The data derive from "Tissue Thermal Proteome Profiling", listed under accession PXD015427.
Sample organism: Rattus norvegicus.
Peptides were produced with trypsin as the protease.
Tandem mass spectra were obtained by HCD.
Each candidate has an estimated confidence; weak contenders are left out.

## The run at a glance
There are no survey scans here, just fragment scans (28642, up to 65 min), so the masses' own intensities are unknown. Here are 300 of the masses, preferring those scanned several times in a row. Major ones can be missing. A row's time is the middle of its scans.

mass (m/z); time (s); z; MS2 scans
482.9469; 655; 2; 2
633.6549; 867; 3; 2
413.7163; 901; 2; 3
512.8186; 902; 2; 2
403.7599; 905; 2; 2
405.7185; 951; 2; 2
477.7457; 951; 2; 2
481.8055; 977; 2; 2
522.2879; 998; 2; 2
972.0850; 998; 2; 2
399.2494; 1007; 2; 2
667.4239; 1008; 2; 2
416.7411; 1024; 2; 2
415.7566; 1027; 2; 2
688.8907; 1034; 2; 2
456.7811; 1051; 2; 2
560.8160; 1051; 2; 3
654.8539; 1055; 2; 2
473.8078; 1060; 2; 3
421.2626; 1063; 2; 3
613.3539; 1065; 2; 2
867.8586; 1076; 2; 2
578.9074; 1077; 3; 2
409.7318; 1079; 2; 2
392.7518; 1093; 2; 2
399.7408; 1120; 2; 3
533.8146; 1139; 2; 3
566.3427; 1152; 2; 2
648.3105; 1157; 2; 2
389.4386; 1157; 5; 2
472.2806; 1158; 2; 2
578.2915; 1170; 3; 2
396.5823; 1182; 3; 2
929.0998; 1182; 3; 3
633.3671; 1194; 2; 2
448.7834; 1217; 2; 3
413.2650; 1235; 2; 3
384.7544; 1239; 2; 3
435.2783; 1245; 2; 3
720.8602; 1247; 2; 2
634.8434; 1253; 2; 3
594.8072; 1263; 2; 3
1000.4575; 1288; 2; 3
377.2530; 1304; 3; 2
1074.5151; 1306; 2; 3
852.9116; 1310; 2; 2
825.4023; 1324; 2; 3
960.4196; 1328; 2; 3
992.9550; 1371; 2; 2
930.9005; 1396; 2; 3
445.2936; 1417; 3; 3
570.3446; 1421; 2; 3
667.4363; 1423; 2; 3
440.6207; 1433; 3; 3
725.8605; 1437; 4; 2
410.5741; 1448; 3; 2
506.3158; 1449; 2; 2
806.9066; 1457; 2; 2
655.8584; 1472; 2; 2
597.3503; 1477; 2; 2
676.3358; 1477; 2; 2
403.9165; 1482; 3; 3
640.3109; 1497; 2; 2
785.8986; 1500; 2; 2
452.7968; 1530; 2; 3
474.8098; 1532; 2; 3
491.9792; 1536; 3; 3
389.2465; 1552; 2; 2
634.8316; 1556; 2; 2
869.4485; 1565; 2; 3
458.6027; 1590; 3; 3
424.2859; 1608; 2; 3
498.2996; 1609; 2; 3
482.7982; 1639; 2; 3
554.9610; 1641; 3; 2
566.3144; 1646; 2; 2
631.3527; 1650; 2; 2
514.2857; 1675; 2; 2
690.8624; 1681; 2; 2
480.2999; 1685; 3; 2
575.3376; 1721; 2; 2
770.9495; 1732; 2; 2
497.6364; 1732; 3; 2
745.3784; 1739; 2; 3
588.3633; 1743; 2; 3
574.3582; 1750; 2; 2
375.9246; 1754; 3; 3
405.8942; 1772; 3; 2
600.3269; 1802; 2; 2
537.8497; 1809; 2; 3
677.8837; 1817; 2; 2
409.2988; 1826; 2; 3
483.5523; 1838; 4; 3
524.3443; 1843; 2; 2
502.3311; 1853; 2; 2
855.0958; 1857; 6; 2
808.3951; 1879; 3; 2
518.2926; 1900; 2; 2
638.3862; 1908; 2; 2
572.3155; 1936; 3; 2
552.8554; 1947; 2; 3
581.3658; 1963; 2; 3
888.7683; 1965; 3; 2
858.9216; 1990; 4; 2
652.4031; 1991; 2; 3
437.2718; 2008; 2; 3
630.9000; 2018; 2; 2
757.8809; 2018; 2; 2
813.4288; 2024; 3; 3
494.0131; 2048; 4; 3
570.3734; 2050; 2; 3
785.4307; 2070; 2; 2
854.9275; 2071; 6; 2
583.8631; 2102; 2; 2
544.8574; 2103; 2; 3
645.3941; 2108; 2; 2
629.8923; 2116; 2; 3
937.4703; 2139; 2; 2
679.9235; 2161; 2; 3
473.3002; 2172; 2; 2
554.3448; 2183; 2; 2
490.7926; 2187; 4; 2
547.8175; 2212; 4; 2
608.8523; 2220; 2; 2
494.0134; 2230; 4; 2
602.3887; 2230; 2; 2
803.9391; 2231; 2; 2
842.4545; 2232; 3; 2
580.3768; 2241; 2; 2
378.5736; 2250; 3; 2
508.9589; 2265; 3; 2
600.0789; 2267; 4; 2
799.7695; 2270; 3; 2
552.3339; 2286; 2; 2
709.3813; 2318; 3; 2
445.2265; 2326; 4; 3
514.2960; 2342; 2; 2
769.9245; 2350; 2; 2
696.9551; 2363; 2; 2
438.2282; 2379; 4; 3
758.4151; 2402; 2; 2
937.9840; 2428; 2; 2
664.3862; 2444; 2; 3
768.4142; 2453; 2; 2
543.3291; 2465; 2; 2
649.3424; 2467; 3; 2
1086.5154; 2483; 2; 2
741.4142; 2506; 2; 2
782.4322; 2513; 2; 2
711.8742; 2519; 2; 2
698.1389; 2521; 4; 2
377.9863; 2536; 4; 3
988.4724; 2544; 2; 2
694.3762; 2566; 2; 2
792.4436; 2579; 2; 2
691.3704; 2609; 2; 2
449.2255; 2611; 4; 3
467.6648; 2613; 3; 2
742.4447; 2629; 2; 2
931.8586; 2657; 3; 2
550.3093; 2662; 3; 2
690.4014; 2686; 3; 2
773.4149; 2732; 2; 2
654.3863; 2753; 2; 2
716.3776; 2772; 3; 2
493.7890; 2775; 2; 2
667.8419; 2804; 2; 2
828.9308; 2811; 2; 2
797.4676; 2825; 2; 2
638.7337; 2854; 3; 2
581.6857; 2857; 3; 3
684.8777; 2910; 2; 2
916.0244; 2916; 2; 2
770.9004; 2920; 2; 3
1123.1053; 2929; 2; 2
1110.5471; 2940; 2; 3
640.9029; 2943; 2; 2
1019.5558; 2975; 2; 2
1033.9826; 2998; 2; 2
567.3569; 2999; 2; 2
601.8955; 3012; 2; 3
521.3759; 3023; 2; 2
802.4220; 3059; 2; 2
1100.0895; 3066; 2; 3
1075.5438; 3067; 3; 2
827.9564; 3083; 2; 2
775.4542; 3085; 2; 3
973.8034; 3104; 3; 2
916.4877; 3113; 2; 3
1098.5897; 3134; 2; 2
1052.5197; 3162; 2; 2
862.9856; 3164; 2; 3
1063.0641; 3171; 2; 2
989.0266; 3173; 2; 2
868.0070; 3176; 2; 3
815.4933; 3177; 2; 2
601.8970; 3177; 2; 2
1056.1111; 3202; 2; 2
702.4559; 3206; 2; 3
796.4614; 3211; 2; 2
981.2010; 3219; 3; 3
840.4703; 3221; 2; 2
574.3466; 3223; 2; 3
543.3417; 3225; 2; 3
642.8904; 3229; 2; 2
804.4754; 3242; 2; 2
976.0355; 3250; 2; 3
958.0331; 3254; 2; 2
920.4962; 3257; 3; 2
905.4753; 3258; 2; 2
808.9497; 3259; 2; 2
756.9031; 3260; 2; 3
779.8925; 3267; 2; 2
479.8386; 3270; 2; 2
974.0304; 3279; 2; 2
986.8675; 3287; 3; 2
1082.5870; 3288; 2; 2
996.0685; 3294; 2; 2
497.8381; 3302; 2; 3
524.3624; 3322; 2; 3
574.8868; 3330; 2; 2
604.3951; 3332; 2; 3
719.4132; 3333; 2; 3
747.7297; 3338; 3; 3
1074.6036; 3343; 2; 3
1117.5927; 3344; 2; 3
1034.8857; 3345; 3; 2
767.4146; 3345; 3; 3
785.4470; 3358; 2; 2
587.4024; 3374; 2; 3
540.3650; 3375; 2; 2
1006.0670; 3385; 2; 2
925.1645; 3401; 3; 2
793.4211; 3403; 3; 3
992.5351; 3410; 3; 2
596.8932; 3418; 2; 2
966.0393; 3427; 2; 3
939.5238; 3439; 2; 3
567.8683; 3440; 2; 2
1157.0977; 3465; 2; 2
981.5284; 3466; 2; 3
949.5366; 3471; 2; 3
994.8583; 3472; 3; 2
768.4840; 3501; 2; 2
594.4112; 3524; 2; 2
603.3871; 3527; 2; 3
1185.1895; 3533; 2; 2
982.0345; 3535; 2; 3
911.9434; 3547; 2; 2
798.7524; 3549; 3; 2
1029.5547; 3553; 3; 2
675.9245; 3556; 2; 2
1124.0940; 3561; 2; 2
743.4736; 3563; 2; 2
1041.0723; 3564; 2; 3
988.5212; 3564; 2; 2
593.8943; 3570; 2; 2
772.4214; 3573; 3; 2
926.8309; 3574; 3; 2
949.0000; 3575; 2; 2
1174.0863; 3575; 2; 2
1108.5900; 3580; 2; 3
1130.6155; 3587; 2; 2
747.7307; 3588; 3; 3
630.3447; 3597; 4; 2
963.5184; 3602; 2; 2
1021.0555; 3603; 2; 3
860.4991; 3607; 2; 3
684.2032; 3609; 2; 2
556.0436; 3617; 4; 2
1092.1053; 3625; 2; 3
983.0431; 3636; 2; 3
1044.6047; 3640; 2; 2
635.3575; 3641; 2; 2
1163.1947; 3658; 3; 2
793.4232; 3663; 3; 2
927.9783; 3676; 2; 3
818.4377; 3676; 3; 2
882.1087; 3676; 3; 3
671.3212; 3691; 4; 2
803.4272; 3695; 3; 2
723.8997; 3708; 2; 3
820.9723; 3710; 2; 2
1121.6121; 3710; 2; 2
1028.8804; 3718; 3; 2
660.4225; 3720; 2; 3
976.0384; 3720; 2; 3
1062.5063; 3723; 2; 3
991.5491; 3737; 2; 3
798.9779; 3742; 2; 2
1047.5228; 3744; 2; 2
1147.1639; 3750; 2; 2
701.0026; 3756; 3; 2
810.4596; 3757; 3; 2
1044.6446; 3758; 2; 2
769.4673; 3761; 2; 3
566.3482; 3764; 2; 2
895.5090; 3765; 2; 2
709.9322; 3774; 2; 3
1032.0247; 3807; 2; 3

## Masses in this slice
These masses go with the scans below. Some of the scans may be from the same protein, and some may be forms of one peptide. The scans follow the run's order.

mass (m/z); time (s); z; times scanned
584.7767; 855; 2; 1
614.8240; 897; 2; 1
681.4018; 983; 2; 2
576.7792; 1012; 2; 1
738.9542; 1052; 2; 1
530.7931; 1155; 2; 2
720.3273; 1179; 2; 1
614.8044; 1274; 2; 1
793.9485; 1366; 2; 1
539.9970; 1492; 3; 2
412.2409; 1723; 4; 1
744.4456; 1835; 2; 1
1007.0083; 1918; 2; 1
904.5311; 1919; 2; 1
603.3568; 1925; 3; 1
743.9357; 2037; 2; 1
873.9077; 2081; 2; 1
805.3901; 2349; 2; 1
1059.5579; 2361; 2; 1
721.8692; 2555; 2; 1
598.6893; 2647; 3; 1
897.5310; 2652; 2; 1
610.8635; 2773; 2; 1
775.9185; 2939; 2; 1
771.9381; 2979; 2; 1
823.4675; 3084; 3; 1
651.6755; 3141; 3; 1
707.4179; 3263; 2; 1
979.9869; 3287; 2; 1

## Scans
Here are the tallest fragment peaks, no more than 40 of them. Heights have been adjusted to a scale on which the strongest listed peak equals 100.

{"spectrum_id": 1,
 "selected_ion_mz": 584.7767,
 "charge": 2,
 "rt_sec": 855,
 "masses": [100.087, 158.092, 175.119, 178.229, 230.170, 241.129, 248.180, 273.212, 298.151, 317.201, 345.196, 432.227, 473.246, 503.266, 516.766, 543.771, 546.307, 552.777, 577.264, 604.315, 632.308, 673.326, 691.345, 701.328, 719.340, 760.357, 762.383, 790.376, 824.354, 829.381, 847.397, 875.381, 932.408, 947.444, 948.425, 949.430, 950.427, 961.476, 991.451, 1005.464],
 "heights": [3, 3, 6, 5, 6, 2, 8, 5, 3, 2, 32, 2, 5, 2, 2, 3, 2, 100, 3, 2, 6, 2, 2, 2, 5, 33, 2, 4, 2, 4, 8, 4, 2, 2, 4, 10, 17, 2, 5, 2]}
Matched peaks:
y1	175.119
y8	824.354
b1	345.196
b2	432.227
b3	503.266
b4	632.308
b5	719.340
b6	790.376
b7	847.397
y1-NH3	158.092
y5-CH4SO	473.246
y7-CH4SO	673.326
y8-CH4SO	760.357
b5-H2O	701.328
b7-H2O	829.381
a1	317.201
a4	604.315
a5	691.345
a6	762.383
prec-CH4SO^2+	552.777
whole tag	230.170
Candidate peptides:
1) (tmt)-N(deam)SAESAGM(ox)R (0.99)
From: Xaa-Pro aminopeptidase 1 (Xpnpep1, O54975)

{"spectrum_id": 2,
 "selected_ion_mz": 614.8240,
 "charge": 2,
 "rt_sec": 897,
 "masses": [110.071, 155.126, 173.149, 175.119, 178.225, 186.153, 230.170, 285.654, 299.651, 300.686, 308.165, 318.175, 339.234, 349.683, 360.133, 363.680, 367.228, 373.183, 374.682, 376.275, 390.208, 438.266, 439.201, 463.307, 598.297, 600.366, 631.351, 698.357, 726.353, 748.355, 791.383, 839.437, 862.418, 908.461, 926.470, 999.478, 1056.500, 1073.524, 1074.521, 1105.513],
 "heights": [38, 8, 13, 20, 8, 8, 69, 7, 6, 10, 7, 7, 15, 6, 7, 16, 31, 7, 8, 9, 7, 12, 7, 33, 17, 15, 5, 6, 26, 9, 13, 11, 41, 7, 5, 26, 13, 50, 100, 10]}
Matched peaks:
y1	175.119
y3	390.208
y5	631.351
y6	791.383
y7	862.418
b1	367.228
b2	438.266
b3	598.297
b4	726.353
b4^2+	363.680
b5	839.437
b6	926.470
y3-NH3	373.183
b6-H2O	908.461
a1	339.234
a4	698.357
internal-AC(cam)Q	360.133
Imm-H	110.071
whole tag	230.170
Candidate peptides:
1) (tmt)-HAC(cam)QLSQR (0.99)
From: Pyridoxal-dependent decarboxylase domain-containing protein 1 (Pdxdc1, A0A1W2Q6L1)

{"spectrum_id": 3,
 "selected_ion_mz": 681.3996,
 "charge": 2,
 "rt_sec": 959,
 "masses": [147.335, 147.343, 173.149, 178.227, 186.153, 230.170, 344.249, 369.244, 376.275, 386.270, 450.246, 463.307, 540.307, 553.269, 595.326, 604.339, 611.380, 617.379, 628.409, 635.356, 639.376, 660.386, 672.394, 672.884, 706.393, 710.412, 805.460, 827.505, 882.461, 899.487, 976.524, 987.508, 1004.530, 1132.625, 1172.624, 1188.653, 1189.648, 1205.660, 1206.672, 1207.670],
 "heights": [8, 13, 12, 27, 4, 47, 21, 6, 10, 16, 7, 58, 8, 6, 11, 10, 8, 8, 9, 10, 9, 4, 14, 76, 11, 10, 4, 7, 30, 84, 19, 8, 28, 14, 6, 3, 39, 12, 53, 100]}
Matched peaks:
y1	376.275
y2	463.307
y4	635.356
y5	706.393
y6	805.460
y8	976.524
b1	386.270
b7	899.487
b7^2+	450.246
b3-NH3	540.307
b4-NH3	639.376
b5-NH3	710.412
b7-NH3	882.461
prec-H2O^2+	672.394
prec-NH3^2+	672.884
whole tag	230.170
Candidate peptides:
1) (tmt)-RGNVAGDSK(tmt) (0.99)
From: Elongation factor 1-alpha 1 (Eef1a1, P62630)

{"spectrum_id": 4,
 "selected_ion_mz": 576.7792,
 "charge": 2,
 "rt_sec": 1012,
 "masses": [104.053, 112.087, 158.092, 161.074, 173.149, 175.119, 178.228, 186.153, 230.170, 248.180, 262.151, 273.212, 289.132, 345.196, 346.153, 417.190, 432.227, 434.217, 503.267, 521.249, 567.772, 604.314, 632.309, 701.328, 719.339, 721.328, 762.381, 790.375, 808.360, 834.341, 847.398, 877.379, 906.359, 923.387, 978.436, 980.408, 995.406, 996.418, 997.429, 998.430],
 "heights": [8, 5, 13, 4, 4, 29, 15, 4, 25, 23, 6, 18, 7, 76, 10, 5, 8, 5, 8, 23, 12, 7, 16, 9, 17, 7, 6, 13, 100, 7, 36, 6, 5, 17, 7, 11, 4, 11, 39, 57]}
Relative to scan 1, this peptide measures about 16.00 Da lighter. The peaks in common include scan 1's b1, b2, b3, b4, b5, b6, b7 and y1. Shifted by that mass: that scan's y8 to 808.360.
Matched peaks:
y1	175.119
y4	434.217
y5	521.249
y7	721.328
y8	808.360
b1	345.196
b2	432.227
b3	503.267
b4	632.309
b5	719.339
b6	790.375
b7	847.398
b8	978.436
y1-NH3	158.092
y2-NH3	289.132
y3-NH3	346.153
y4-NH3	417.190
b5-H2O	701.328
a4	604.314
a6	762.381
prec-H2O^2+	567.772
Imm-M	104.053
Imm-R-NH3	112.087
whole tag	230.170
Candidate peptides:
1) (tmt)-N(deam)SAESAGMR (0.99)
From: Xaa-Pro aminopeptidase 1 (Xpnpep1, O54975)

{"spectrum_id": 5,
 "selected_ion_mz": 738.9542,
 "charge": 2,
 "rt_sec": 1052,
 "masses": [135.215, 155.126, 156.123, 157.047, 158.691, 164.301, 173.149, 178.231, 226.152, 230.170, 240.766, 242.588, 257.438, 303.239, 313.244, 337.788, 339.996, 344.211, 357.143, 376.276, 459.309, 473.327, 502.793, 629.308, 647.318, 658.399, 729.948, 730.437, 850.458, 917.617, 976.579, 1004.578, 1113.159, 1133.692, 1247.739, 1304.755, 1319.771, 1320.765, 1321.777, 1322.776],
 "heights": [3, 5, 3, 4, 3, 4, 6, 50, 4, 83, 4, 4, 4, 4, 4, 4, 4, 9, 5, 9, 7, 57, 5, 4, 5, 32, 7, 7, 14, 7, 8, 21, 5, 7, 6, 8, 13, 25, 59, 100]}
Matched peaks:
y1	376.276
y2	473.327
y4	917.617
y4^2+	459.309
y6	1133.692
b1	344.211
b4	647.318
b5	1004.578
b5^2+	502.793
b4-H2O	629.308
a5	976.579
prec-H2O^2+	729.948
prec-NH3^2+	730.437
whole tag	230.170
Candidate peptides:
1) (tmt)-NSESK(tmt)PK(tmt) (0.95)
From: Echinoderm microtubule-associated protein-like 1 (Eml1, Q4V8C3)

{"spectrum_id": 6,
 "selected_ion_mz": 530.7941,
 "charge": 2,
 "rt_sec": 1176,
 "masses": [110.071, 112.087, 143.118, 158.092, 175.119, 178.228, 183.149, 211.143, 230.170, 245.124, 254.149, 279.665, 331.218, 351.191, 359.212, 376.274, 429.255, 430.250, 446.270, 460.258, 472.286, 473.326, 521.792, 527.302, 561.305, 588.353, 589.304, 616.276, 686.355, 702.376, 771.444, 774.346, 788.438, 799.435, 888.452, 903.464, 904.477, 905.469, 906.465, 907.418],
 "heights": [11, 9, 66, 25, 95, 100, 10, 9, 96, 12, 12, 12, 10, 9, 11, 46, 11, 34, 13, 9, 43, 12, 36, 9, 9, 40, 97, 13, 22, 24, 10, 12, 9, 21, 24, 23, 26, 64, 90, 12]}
Matched peaks:
y1	175.119
y4	472.286
y6	702.376
b1	359.212
b2	460.258
b3	589.304
b4	686.355
b5	799.435
y1-NH3	158.092
y2-NH3	245.124
a1	331.218
a3	561.305
a5	771.444
prec-H2O^2+	521.792
Imm-R-NH3	112.087
whole tag	230.170
Candidate peptides:
1) (tmt)-ETEPISR (0.98)
From: Xaa-Pro aminopeptidase 1 (Xpnpep1, O54975)

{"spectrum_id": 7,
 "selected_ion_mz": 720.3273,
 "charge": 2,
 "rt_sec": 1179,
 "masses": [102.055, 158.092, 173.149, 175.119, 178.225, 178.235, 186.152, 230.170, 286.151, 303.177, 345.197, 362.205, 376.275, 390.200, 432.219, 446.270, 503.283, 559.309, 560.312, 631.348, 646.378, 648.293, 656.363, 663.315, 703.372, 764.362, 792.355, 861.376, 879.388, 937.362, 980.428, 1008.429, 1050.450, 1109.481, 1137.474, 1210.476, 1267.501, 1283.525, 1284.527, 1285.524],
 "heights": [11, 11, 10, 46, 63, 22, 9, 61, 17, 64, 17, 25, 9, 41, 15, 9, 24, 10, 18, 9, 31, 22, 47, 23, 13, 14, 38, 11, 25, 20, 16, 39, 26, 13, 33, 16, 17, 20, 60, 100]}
Matched peaks:
y1	175.119
y2	303.177
y3	432.219
y5	648.293
y7	937.362
y8	1050.450
b1	390.200
b2	503.283
b3	663.315
b4	792.355
b5	879.388
b6	1008.429
b7	1137.474
y1-NH3	158.092
y2-NH3	286.151
b5-H2O	861.376
a1	362.205
a4	764.362
a7	1109.481
Imm-E	102.055
whole tag	230.170
Candidate peptides:
1) (tmt)-C(cam)LC(cam)ESEEQR (0.99)
From: B box and SPRY domain-containing protein (Bspry, Q6P6S3)

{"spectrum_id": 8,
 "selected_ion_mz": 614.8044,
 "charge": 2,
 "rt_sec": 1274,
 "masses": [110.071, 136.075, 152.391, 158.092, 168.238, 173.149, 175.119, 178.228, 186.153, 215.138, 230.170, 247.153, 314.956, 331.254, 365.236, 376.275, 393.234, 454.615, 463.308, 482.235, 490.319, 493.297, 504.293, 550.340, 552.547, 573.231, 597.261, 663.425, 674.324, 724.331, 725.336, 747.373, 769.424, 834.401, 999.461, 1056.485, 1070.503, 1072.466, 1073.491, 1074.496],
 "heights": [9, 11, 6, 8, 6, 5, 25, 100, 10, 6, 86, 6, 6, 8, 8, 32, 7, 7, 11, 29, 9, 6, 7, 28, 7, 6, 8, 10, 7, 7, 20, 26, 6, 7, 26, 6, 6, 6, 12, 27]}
Matched peaks:
y1	175.119
y4	482.235
y5	597.261
b5	747.373
b6	834.401
y1-NH3	158.092
Imm-Y	136.075
whole tag	230.170
Candidate peptides:
1) (tmt)-SSIDDSYGR (0.80)
2) something unlisted (0.20)
From: Trinucleotide repeat containing adaptor 6C (Tnrc6c, D3ZRA6), if the peptide is right

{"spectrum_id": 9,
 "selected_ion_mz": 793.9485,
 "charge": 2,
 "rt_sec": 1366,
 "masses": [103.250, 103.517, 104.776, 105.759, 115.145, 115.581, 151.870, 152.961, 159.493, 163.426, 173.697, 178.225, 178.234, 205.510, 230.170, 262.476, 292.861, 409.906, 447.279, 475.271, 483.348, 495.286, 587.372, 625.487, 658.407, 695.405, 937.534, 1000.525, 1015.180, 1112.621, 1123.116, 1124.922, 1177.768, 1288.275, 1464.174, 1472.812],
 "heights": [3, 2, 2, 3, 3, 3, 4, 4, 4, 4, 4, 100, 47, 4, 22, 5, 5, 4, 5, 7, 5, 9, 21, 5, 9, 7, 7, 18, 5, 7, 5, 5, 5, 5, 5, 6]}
Matched peaks:
y3	587.372
y4	658.407
y9	1112.621
b3	475.271
b9	1000.525
a3	447.279
whole tag	230.170
Candidate peptides:
1) (tmt)-SASPGNSVAPNK(tmt) (0.60)
2) something unlisted (0.40)
From: AFG3 (ATPase family gene 3)-like 1 (Afg3l1, A0A8I6GMC1), if the peptide is right

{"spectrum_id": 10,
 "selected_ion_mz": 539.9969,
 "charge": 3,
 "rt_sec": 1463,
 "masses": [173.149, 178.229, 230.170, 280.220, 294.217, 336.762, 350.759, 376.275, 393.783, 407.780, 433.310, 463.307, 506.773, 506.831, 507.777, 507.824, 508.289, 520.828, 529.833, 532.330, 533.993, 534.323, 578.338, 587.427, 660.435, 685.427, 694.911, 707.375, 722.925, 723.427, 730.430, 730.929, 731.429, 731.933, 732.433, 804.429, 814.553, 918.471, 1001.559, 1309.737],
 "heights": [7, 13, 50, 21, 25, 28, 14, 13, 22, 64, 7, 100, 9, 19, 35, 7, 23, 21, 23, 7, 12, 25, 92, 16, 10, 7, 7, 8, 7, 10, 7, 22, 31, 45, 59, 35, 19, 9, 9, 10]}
Matched peaks:
y1	376.275
y2	463.307
y3	578.338
y4	707.375
y5	804.429
y6	918.471
b1	587.427
b1^2+	294.217
b2^2+	350.759
b3	814.553
b3^2+	407.780
b5^2+	520.828
prec-H2O^3+	533.993
prec-NH3^3+	534.323
whole tag	230.170
Candidate peptides:
1) (tmt)-K(tmt)INPEN(deam)SK(tmt) (0.99)
From: Nuclear migration protein nudC (Nudc, Q63525)

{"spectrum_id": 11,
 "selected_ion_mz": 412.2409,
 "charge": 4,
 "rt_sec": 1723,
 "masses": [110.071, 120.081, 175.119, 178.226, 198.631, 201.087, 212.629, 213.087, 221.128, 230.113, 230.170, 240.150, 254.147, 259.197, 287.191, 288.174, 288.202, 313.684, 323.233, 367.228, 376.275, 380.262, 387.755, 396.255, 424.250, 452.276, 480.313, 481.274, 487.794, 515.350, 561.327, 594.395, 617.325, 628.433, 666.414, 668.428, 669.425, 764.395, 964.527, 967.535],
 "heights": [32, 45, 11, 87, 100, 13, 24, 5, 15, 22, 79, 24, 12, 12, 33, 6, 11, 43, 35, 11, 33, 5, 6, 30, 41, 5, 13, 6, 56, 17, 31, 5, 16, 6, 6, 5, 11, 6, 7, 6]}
Matched peaks:
y1	376.275
y3^2+	323.233
y4^2+	387.755
y5^2+	452.276
y6^2+	487.794
y7^2+	561.327
b1	287.191
b2	424.250
b2^2+	212.629
y2-NH3	515.350
y3-NH3	628.433
b3-H2O^2+	254.147
a1	259.197
a2	396.255
internal-AE	201.087
Imm-H	110.071
Imm-F	120.081
whole tag	230.170
Candidate peptides:
1) (tmt)-GHTFAEELRK(tmt) (0.99)
From: Metabolism of cobalamin associated B (Mmab, A0ABK0L5G5)

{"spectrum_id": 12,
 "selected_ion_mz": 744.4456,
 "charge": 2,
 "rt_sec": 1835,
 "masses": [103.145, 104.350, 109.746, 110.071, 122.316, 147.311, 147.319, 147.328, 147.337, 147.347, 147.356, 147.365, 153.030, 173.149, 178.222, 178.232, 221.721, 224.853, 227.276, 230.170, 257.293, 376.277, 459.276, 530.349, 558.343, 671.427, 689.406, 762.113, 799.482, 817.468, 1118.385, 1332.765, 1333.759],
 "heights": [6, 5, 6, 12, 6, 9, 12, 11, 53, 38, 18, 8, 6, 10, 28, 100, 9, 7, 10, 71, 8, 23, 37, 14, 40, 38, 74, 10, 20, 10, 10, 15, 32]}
Matched peaks:
y1	376.277
y4	689.406
y5	817.468
b2	459.276
b3	558.343
b4	671.427
b5	799.482
a3	530.349
whole tag	230.170
Candidate peptides:
1) (tmt)-TQVLQPSEK(tmt) (0.99)
From: AFG3 (ATPase family gene 3)-like 1 (Afg3l1, A0A8I6GMC1)

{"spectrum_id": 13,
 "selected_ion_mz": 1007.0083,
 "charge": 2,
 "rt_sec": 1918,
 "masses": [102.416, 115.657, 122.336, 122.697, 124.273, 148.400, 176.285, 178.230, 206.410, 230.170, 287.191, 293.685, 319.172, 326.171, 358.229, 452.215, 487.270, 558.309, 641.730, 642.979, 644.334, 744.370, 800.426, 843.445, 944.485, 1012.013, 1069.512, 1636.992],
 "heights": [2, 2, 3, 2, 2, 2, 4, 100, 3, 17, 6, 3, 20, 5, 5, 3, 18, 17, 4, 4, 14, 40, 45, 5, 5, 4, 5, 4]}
Matched peaks:
y3	319.172
y6	644.334
y8	800.426
y11	1069.512
b1	287.191
b2	358.229
b3	487.270
b4	558.309
b6	744.370
b7	843.445
b8	944.485
internal-PVE	326.171
whole tag	230.170
Candidate peptides:
1) (tmt)-GAEAAN(deam)VTGPDGVPVEGSR (0.98)
From: Y-box-binding protein 3 (Ybx3, Q62764)

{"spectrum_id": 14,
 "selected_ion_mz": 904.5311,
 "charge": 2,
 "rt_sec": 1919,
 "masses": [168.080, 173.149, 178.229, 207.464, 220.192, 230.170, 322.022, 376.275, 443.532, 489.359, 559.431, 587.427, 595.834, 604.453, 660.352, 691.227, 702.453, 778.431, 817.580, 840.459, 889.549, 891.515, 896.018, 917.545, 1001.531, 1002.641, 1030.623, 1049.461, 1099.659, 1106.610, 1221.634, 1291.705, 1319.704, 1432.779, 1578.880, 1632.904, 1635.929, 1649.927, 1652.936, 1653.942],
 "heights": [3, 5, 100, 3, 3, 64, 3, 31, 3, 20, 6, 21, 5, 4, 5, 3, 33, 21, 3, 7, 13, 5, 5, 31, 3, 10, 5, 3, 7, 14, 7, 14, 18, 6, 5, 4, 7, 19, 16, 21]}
Matched peaks:
y1	376.275
y2	489.359
y4	778.431
y5	891.515
y7	1106.610
y8	1221.634
b1	587.427
b2	702.453
b4	917.545
b5	1030.623
b6^2+	595.834
b7	1319.704
b7^2+	660.352
b8	1432.779
a1	559.431
a4	889.549
a7	1291.705
prec-NH3^2+	896.018
whole tag	230.170
Candidate peptides:
1) (tmt)-K(tmt)DSQIC(cam)ELK(tmt) (0.99)
From: Mesencephalic astrocyte-derived neurotrophic factor (Manf, P0C5H9)

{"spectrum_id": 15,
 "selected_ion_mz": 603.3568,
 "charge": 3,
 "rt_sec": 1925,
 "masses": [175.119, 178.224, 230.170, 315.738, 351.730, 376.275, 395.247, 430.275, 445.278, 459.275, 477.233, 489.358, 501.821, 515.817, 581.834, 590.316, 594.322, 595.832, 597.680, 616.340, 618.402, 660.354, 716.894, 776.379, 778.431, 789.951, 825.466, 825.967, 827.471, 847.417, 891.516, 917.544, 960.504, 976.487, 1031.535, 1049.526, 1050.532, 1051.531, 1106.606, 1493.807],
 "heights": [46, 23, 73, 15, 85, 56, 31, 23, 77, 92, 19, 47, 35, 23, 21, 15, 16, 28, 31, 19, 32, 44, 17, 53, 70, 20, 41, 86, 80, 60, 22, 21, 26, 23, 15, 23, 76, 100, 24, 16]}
Same neutral mass as scan 14, at another charge and at about the same time. The peaks in common include that scan's b4, b6^2+, b7^2+, y1, y2, y4, y5 and y7.
Matched peaks:
y1	376.275
y2	489.358
y3	618.402
y4	778.431
y5	891.516
y7	1106.606
b2^2+	351.730
b3^2+	395.247
b4	917.544
b4^2+	459.275
b5^2+	515.817
b6^2+	595.832
b7^2+	660.354
b8^2+	716.894
prec-NH3^3+	597.680
whole tag	230.170
Candidate peptides:
1) (tmt)-K(tmt)DSQIC(cam)ELK(tmt) (0.99)
From: Mesencephalic astrocyte-derived neurotrophic factor (Manf, P0C5H9)
Probable co-eluting peptide: (tmt)-SC(cam)IGEALAR (2+, m/z 603.33): y1 175.119, y4 430.275, b2 477.233, b3 590.316, y6 616.340, b5 776.379, b6 847.417, b7 960.504, b8 1031.535

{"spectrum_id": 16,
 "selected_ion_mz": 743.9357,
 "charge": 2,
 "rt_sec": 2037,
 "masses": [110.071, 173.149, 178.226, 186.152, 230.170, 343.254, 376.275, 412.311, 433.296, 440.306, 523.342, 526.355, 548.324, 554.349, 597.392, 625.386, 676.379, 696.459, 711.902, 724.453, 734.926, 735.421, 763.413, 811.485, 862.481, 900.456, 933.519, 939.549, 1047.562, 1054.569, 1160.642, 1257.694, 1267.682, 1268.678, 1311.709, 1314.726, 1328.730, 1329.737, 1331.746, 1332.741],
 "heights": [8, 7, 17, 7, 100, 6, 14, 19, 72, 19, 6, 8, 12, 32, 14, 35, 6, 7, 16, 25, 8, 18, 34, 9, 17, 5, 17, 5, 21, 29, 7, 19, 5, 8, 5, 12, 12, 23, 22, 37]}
Matched peaks:
y1	376.275
y2	433.296
y3	548.324
y4	676.379
y5	763.413
y6	862.481
y7	933.519
y8	1047.562
y9	1160.642
b2	440.306
b3	554.349
b4	625.386
b5	724.453
b6	811.485
b7	939.549
b8	1054.569
a2	412.311
a3	526.355
a4	597.392
a5	696.459
prec-H2O^2+	734.926
prec-NH3^2+	735.421
whole tag	230.170
Candidate peptides:
1) (tmt)-PLNAVSQDGK(tmt) (0.99)
From: Y-box-binding protein 3 (Ybx3, Q62764)

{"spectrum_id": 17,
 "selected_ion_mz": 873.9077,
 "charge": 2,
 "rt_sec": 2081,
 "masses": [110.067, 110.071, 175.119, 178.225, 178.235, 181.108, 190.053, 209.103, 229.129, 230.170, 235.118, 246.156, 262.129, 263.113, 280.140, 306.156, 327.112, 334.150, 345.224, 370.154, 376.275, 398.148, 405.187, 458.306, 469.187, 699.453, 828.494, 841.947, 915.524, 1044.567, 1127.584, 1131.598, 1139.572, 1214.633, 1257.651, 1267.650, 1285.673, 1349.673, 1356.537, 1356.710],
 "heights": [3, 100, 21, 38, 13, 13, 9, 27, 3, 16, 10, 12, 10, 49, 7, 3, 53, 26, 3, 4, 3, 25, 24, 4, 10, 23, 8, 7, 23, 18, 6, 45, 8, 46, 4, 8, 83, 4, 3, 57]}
Matched peaks:
y1	175.119
y2	246.156
y3	345.224
y4	458.306
y6	699.453
y7	828.494
y8	915.524
y9	1044.567
y10	1131.598
y12	1349.673
b1	190.053
b2	327.112
b3	398.148
b4	469.187
y2-NH3	229.129
y11-CH4SO	1214.633
y12-CH4SO	1285.673
y13-CH4SO	1356.710
b2-CH4SO	263.113
b3-CH4SO	334.150
b4-CH4SO	405.187
a3	370.154
internal-HA-CO	181.108
internal-HA	209.103
internal-HAA	280.140
Imm-H	110.071
Candidate peptides:
1) (ac)-M(ox)HAAM(ox)SESELQLVAR (0.99)
From: Adenine phosphoribosyltransferase (Galns, A0ABK0LFH2)

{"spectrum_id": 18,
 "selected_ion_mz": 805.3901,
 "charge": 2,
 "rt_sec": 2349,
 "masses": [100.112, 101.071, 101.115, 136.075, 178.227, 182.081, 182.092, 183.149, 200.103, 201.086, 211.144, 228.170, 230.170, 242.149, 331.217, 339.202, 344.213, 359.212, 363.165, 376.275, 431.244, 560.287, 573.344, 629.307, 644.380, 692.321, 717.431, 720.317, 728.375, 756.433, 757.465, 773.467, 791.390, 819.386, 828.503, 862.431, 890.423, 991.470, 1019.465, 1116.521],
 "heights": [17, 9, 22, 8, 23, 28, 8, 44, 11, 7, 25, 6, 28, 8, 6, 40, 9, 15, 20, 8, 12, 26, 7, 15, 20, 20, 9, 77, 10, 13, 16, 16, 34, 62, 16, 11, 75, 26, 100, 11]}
Matched peaks:
y1	182.081
y7	791.390
b1	344.213
b2	431.244
b3	560.287
b4	720.317
b5	819.386
b6	890.423
b7	1019.465
b8	1116.521
y3-H2O	363.165
a4	692.321
a6	862.431
a7	991.470
internal-PI-CO	183.149
internal-QA	200.103
internal-AE	201.086
internal-PI	211.144
internal-IQ	242.149
internal-PIQ	339.202
Imm-Q	101.071
Imm-Y	136.075
whole tag	230.170
Candidate peptides:
1) (tmt)-NSEC(cam)VAEPIQAY (0.99)
From: Xaa-Pro aminopeptidase 1 (Xpnpep1, O54975)

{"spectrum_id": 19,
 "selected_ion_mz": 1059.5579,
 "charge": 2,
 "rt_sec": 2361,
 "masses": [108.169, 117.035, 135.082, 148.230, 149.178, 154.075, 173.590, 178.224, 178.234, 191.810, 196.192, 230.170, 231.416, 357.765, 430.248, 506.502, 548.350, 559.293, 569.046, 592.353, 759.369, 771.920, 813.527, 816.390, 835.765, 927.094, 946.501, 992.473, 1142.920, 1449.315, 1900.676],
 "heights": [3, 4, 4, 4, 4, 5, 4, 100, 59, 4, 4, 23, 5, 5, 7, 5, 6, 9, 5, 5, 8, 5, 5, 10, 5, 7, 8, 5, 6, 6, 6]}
Matched peaks:
y3	592.353
y6	946.501
b2	430.248
b3	559.293
b5	759.369
b6	816.390
whole tag	230.170
Candidate peptides:
1) (tmt)-AEEAEGILEPQESEK(tmt) with an M+1 precursor (0.85)
2) something unlisted (0.15)
From: B box and SPRY domain-containing protein (Bspry, Q6P6S3)

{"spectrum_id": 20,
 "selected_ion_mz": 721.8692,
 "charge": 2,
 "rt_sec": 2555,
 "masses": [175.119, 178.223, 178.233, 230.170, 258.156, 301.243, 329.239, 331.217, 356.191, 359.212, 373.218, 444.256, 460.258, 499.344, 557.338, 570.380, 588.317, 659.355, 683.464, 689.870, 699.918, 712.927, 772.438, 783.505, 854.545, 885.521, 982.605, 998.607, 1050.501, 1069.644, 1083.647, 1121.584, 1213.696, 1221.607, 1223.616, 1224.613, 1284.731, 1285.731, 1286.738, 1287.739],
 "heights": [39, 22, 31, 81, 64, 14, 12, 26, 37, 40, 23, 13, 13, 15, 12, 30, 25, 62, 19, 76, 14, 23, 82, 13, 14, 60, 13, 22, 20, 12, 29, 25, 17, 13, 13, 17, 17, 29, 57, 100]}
Matched peaks:
y1	175.119
b1	329.239
b3	499.344
b4	570.380
b5	683.464
b8	1121.584
y2-CH4SO	258.156
y9-CH4SO	1050.501
a1	301.243
prec-CH4SO^2+	689.870
whole tag	230.170
Candidate peptides:
1) (tmt)-VGLAIC(cam)YDM(ox)R (0.90)
From: Deaminated glutathione amidase (Nit1, Q7TQ94)
Probable co-eluting peptide: (tmt)-ETQALILAPTR (2+, m/z 721.43): y3 373.218, y4 444.256, b2 460.258, y5 557.338, b3 588.317, b4 659.355, b5 772.438, y7 783.505, y8 854.545, b6 885.521, y9 982.605, b7 998.607, b8 1069.644, y10 1083.647

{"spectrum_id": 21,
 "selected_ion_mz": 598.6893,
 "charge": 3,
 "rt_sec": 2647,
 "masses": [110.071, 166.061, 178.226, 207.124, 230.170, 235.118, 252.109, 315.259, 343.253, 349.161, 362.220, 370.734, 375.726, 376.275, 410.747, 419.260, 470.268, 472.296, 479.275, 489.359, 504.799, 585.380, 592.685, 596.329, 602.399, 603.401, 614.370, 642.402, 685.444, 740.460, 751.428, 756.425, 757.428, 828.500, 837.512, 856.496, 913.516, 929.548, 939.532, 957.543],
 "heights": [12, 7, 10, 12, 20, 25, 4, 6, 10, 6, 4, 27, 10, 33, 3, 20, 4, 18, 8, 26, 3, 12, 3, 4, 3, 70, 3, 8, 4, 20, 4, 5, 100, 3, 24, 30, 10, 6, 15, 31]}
Matched peaks:
y1	376.275
y2	489.359
y3	603.401
y4	740.460
y4^2+	370.734
y5	837.512
y5^2+	419.260
b1	343.253
b2	472.296
b3	585.380
b4	642.402
b5	757.428
b6	856.496
b7	957.543
b9^2+	596.329
y4-NH3^2+	362.220
y5-NH3^2+	410.747
b7-H2O	939.532
a1	315.259
a6	828.500
a7	929.548
prec-H2O^3+	592.685
internal-PH-CO	207.124
internal-PH	235.118
internal-HN	252.109
internal-PHN	349.161
Imm-H	110.071
whole tag	230.170
Candidate peptides:
1) (tmt)-IELGDVTPHNIK(tmt) (0.99)
From: N-alpha-acetyltransferase 50 (Naa50, A0A8I5ZQ10)

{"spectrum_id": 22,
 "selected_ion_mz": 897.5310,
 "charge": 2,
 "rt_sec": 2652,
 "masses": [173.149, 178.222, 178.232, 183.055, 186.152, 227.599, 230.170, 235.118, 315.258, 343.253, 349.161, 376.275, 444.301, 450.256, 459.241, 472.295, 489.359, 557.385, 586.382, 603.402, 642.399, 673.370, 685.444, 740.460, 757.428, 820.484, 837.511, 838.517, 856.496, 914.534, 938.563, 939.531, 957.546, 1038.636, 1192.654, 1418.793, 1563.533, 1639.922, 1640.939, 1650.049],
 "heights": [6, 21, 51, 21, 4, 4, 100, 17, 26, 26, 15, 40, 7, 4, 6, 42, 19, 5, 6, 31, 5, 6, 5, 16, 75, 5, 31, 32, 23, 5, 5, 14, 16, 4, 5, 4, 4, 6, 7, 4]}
Same neutral mass as scan 21, at another charge and at about the same time. The peaks in common include that scan's b5, b6, b7, y1, y2, y3, y4 and y5.
Matched peaks:
y1	376.275
y2	489.359
y3	603.402
y4	740.460
y5	837.511
y6	938.563
b1	343.253
b2	472.295
b4	642.399
b5	757.428
b6	856.496
b7	957.546
b11	1418.793
y5-NH3	820.484
y9-NH3	1192.654
b7-H2O	939.531
a1	315.258
a2	444.301
a3	557.385
internal-PH	235.118
internal-PHN	349.161
whole tag	230.170
y5 13C	838.517
Candidate peptides:
1) (tmt)-IELGDVTPHNIK(tmt) (0.99)
From: N-alpha-acetyltransferase 50 (Naa50, A0A8I5ZQ10)

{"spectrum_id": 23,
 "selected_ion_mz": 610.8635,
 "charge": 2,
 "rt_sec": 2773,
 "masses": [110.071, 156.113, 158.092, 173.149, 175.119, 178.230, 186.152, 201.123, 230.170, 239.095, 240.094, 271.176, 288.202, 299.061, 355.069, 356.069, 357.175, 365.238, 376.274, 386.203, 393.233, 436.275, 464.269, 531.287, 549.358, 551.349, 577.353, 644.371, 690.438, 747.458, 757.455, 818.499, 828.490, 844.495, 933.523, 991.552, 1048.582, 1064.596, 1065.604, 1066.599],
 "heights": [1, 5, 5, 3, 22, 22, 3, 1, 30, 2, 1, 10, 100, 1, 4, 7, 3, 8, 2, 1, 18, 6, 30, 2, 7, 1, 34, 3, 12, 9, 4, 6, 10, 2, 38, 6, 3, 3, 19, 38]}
Matched peaks:
y1	175.119
y2	288.202
y5	531.287
y6	644.371
y7	757.455
y8	828.490
b1	393.233
b2	464.269
b3	577.353
b4	690.438
b5	747.458
b6	818.499
b7	933.523
y1-NH3	158.092
y2-NH3	271.176
y3-NH3	386.203
a1	365.238
a2	436.275
a3	549.358
internal-IGAD	357.175
whole tag	230.170
Candidate peptides:
1) (tmt)-YAIIGADLR (0.99)
From: Leucine carboxyl methyltransferase 1 (Lcmt1, Q6P4Z6)

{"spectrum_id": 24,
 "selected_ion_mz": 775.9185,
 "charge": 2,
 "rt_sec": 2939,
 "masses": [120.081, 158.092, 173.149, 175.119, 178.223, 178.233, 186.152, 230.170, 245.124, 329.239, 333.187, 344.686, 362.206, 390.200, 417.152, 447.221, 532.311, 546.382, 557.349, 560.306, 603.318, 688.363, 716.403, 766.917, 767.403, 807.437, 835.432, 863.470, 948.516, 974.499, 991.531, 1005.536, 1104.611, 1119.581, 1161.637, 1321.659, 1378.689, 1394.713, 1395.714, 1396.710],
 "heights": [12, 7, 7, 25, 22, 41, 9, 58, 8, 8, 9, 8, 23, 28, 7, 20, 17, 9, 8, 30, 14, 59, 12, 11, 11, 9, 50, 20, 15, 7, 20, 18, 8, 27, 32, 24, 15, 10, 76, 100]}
Matched peaks:
y1	175.119
y3	333.187
y6	603.318
y7	716.403
y8	863.470
y9	991.531
y10	1104.611
y11	1161.637
b1	390.200
b2	447.221
b3	560.306
b4	688.363
b5	835.432
b6	948.516
b7	1005.536
b8	1119.581
y1-NH3	158.092
y2-NH3	245.124
y9-NH3	974.499
a1	362.206
a3	532.311
a5	807.437
prec-H2O^2+	766.917
prec-NH3^2+	767.403
Imm-F	120.081
whole tag	230.170
Candidate peptides:
1) (tmt)-C(cam)GLQFLGNVASR (0.99)
From: Ataxin-10 (Atxn10, Q9ER24)

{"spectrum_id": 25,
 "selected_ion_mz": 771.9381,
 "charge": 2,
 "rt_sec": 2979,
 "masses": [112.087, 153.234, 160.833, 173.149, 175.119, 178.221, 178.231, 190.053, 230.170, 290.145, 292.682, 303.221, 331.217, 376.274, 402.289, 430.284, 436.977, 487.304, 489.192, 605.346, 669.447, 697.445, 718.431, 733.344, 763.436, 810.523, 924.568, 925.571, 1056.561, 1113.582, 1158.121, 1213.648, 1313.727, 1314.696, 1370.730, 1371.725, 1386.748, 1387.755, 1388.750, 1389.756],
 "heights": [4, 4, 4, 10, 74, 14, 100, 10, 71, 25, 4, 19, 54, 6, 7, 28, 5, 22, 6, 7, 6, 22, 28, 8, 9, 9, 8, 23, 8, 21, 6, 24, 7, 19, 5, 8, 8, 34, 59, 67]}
Matched peaks:
y1	175.119
y2	290.145
y6	733.344
y9	1056.561
y10	1113.582
b1	331.217
b2	430.284
b3	487.304
b5	697.445
b6	810.523
b7	924.568
y4-NH3	489.192
a1	303.221
a2	402.289
a5	669.447
Imm-R-NH3	112.087
whole tag	230.170
Candidate peptides:
1) (tmt)-TVGPLLNLSEDR (0.99)
From: B box and SPRY domain-containing protein (Bspry, Q6P6S3)

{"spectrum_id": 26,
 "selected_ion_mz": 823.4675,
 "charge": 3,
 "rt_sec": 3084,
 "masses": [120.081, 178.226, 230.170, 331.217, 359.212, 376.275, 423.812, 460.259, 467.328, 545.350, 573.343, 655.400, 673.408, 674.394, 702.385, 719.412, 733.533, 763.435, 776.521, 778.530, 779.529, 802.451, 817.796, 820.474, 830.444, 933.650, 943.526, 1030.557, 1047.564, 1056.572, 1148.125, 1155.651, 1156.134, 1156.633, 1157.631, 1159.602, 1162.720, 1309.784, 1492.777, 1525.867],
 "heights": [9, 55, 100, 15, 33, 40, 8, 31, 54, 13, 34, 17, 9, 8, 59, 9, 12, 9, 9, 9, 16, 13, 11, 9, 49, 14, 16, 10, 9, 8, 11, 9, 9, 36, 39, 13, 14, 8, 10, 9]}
Matched peaks:
y1	376.275
y2	733.533
y3^2+	423.812
y4	933.650
y4^2+	467.328
y6	1162.720
y7	1309.784
y7^2+	655.400
y9	1525.867
y9^2+	763.435
b1	359.212
b2	460.259
b3	573.343
b4	702.385
b5	830.444
b6	943.526
b7	1030.557
b8	1159.602
a1	331.217
a3	545.350
a4	674.394
a5	802.451
prec-NH3^3+	817.796
internal-DSLK(tmt)	673.408
Imm-F	120.081
whole tag	230.170
Candidate peptides:
1) (tmt)-ETLEQLSEFNDSLK(tmt)K(tmt) (0.99)
From: Protein LZIC (Lzic, Q5PQN7)

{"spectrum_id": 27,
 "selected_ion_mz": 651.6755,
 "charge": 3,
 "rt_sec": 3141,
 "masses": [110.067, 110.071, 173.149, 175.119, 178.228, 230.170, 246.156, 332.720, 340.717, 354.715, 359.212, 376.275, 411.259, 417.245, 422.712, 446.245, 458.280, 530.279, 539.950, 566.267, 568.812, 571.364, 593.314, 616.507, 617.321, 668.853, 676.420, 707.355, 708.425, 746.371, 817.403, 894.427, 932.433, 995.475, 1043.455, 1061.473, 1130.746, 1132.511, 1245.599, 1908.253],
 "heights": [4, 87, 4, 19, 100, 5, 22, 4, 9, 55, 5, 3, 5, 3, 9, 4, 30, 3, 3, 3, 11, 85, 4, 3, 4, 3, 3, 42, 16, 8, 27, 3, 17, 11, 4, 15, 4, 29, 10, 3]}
Matched peaks:
y1	175.119
y3	417.245
y5	617.321
y6	746.371
y7	817.403
y8	932.433
y9	1061.473
y10	1132.511
y11	1245.599
b1	359.212
b2	458.280
b3	571.364
b4	708.425
b4^2+	354.715
b5^2+	411.259
b8^2+	568.812
b10^2+	668.853
y9-H2O	1043.455
Imm-H	110.071
whole tag	230.170
Candidate peptides:
1) (tmt)-EVIHLAEDAEAELER (0.99)
From: Alpha-1,3-mannosyl-glycoprotein 2-beta-N-acetylglucosaminyltransferase (Mgat1, Q09325)

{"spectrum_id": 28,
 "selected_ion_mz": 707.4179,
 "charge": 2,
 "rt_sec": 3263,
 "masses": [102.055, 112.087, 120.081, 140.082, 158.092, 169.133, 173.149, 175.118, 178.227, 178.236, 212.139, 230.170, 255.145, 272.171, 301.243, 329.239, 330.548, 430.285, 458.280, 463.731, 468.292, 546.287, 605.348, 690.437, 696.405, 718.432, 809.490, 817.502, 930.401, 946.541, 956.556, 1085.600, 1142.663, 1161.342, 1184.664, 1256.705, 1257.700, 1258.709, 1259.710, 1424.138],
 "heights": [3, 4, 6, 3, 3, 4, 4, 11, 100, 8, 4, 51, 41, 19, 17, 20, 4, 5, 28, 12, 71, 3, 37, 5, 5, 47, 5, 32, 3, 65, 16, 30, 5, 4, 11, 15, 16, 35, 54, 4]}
Matched peaks:
y1	175.118
y2	272.171
y4	468.292
y6	696.405
y7	809.490
y8	956.556
y9	1085.600
b1	329.239
b2	458.280
b3	605.348
b4	718.432
b5	817.502
b6	946.541
b8	1142.663
y1-NH3	158.092
y2-NH3	255.145
a1	301.243
a2	430.285
a4	690.437
Imm-E	102.055
Imm-R-NH3	112.087
Imm-F	120.081
whole tag	230.170
Candidate peptides:
1) (tmt)-VEFLVEPVPR (0.99)
From: Cytosolic endo-beta-N-acetylglucosaminidase (Engase, A6HL61)

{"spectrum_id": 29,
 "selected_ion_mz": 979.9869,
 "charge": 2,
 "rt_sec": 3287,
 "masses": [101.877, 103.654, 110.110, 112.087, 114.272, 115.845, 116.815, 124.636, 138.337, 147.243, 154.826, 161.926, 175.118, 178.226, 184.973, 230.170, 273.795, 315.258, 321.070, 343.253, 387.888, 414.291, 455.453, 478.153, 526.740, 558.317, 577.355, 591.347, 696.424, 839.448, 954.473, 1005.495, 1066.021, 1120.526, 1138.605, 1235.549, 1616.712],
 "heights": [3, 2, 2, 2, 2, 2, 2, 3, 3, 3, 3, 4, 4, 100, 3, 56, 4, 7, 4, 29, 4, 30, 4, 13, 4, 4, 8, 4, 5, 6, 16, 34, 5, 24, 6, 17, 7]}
Matched peaks:
y1	175.118
y9	1005.495
y10	1120.526
y11	1235.549
y14	1616.712
b1	343.253
b2	414.291
b3	577.355
b5	839.448
b6	954.473
b8	1138.605
y3-NH3	478.153
a1	315.258
internal-C(cam)C(cam)	321.070
Imm-R-NH3	112.087
whole tag	230.170
Candidate peptides:
1) (tmt)-LAYFN(deam)DIAVGAVC(cam)C(cam)R (0.99)
From: N-alpha-acetyltransferase 50 (Naa50, A0A8I5ZQ10)

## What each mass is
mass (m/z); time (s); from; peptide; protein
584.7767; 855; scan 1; (tmt)-N(deam)SAESAGM(ox)R; Xpnpep1
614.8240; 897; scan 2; (tmt)-HAC(cam)QLSQR; Pdxdc1
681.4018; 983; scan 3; (tmt)-RGNVAGDSK(tmt); Eef1a1
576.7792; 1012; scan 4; (tmt)-N(deam)SAESAGMR; Xpnpep1
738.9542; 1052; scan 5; (tmt)-NSESK(tmt)PK(tmt); Eml1
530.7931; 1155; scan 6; (tmt)-ETEPISR; Xpnpep1
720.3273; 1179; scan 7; (tmt)-C(cam)LC(cam)ESEEQR; Bspry
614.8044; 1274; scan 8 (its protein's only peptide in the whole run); (tmt)-SSIDDSYGR (uncertain); Tnrc6c, if the peptide is right (rests on one peptide)
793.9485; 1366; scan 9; (tmt)-SASPGNSVAPNK(tmt) (uncertain); Afg3l1, if the peptide is right
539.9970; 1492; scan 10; (tmt)-K(tmt)INPEN(deam)SK(tmt); Nudc
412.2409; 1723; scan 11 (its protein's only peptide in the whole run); (tmt)-GHTFAEELRK(tmt); Mmab (rests on one peptide)
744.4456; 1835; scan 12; (tmt)-TQVLQPSEK(tmt); Afg3l1
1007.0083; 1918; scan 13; (tmt)-GAEAAN(deam)VTGPDGVPVEGSR; Ybx3
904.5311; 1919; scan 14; (tmt)-K(tmt)DSQIC(cam)ELK(tmt); Manf
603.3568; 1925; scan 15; (tmt)-K(tmt)DSQIC(cam)ELK(tmt); Manf
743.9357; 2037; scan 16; (tmt)-PLNAVSQDGK(tmt); Ybx3
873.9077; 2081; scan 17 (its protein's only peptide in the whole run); (ac)-M(ox)HAAM(ox)SESELQLVAR; Galns (rests on one peptide)
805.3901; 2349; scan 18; (tmt)-NSEC(cam)VAEPIQAY; Xpnpep1
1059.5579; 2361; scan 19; (tmt)-AEEAEGILEPQESEK(tmt) with an M+1 precursor; Bspry
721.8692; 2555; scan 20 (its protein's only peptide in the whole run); (tmt)-VGLAIC(cam)YDM(ox)R; Nit1 (rests on one peptide)
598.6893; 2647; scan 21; (tmt)-IELGDVTPHNIK(tmt); Naa50
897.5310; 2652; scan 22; (tmt)-IELGDVTPHNIK(tmt); Naa50
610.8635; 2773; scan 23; (tmt)-YAIIGADLR; Lcmt1
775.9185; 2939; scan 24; (tmt)-C(cam)GLQFLGNVASR; Atxn10
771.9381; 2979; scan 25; (tmt)-TVGPLLNLSEDR; Bspry
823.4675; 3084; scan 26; (tmt)-ETLEQLSEFNDSLK(tmt)K(tmt); Lzic
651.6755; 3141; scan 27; (tmt)-EVIHLAEDAEAELER; Mgat1
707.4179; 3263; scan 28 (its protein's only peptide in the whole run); (tmt)-VEFLVEPVPR; Engase (rests on one peptide)
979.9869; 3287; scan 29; (tmt)-LAYFN(deam)DIAVGAVC(cam)C(cam)R; Naa50

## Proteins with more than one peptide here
- Scans 1, 4, 6 and 18: 3 peptides of Xaa-Pro aminopeptidase 1 (Xpnpep1, O54975). These scans cover residues 19-30, 323-331 and 615-621 of its 623 residues.
- Scans 7, 19 and 25: 3 peptides of B box and SPRY domain-containing protein (Bspry, Q6P6S3). These scans cover residues 165-173, 233-247 and 284-295 of its 448 residues.
- Scans 13 and 16: 2 peptides of Y-box-binding protein 3 (Ybx3, Q62764). These scans cover residues 143-161 and 330-339 of its 361 residues.
- Scans 21, 22 and 29: 2 peptides of N-alpha-acetyltransferase 50 (Naa50, A0A8I5ZQ10). These scans cover residues 27-38 and 69-83 of its 190 residues.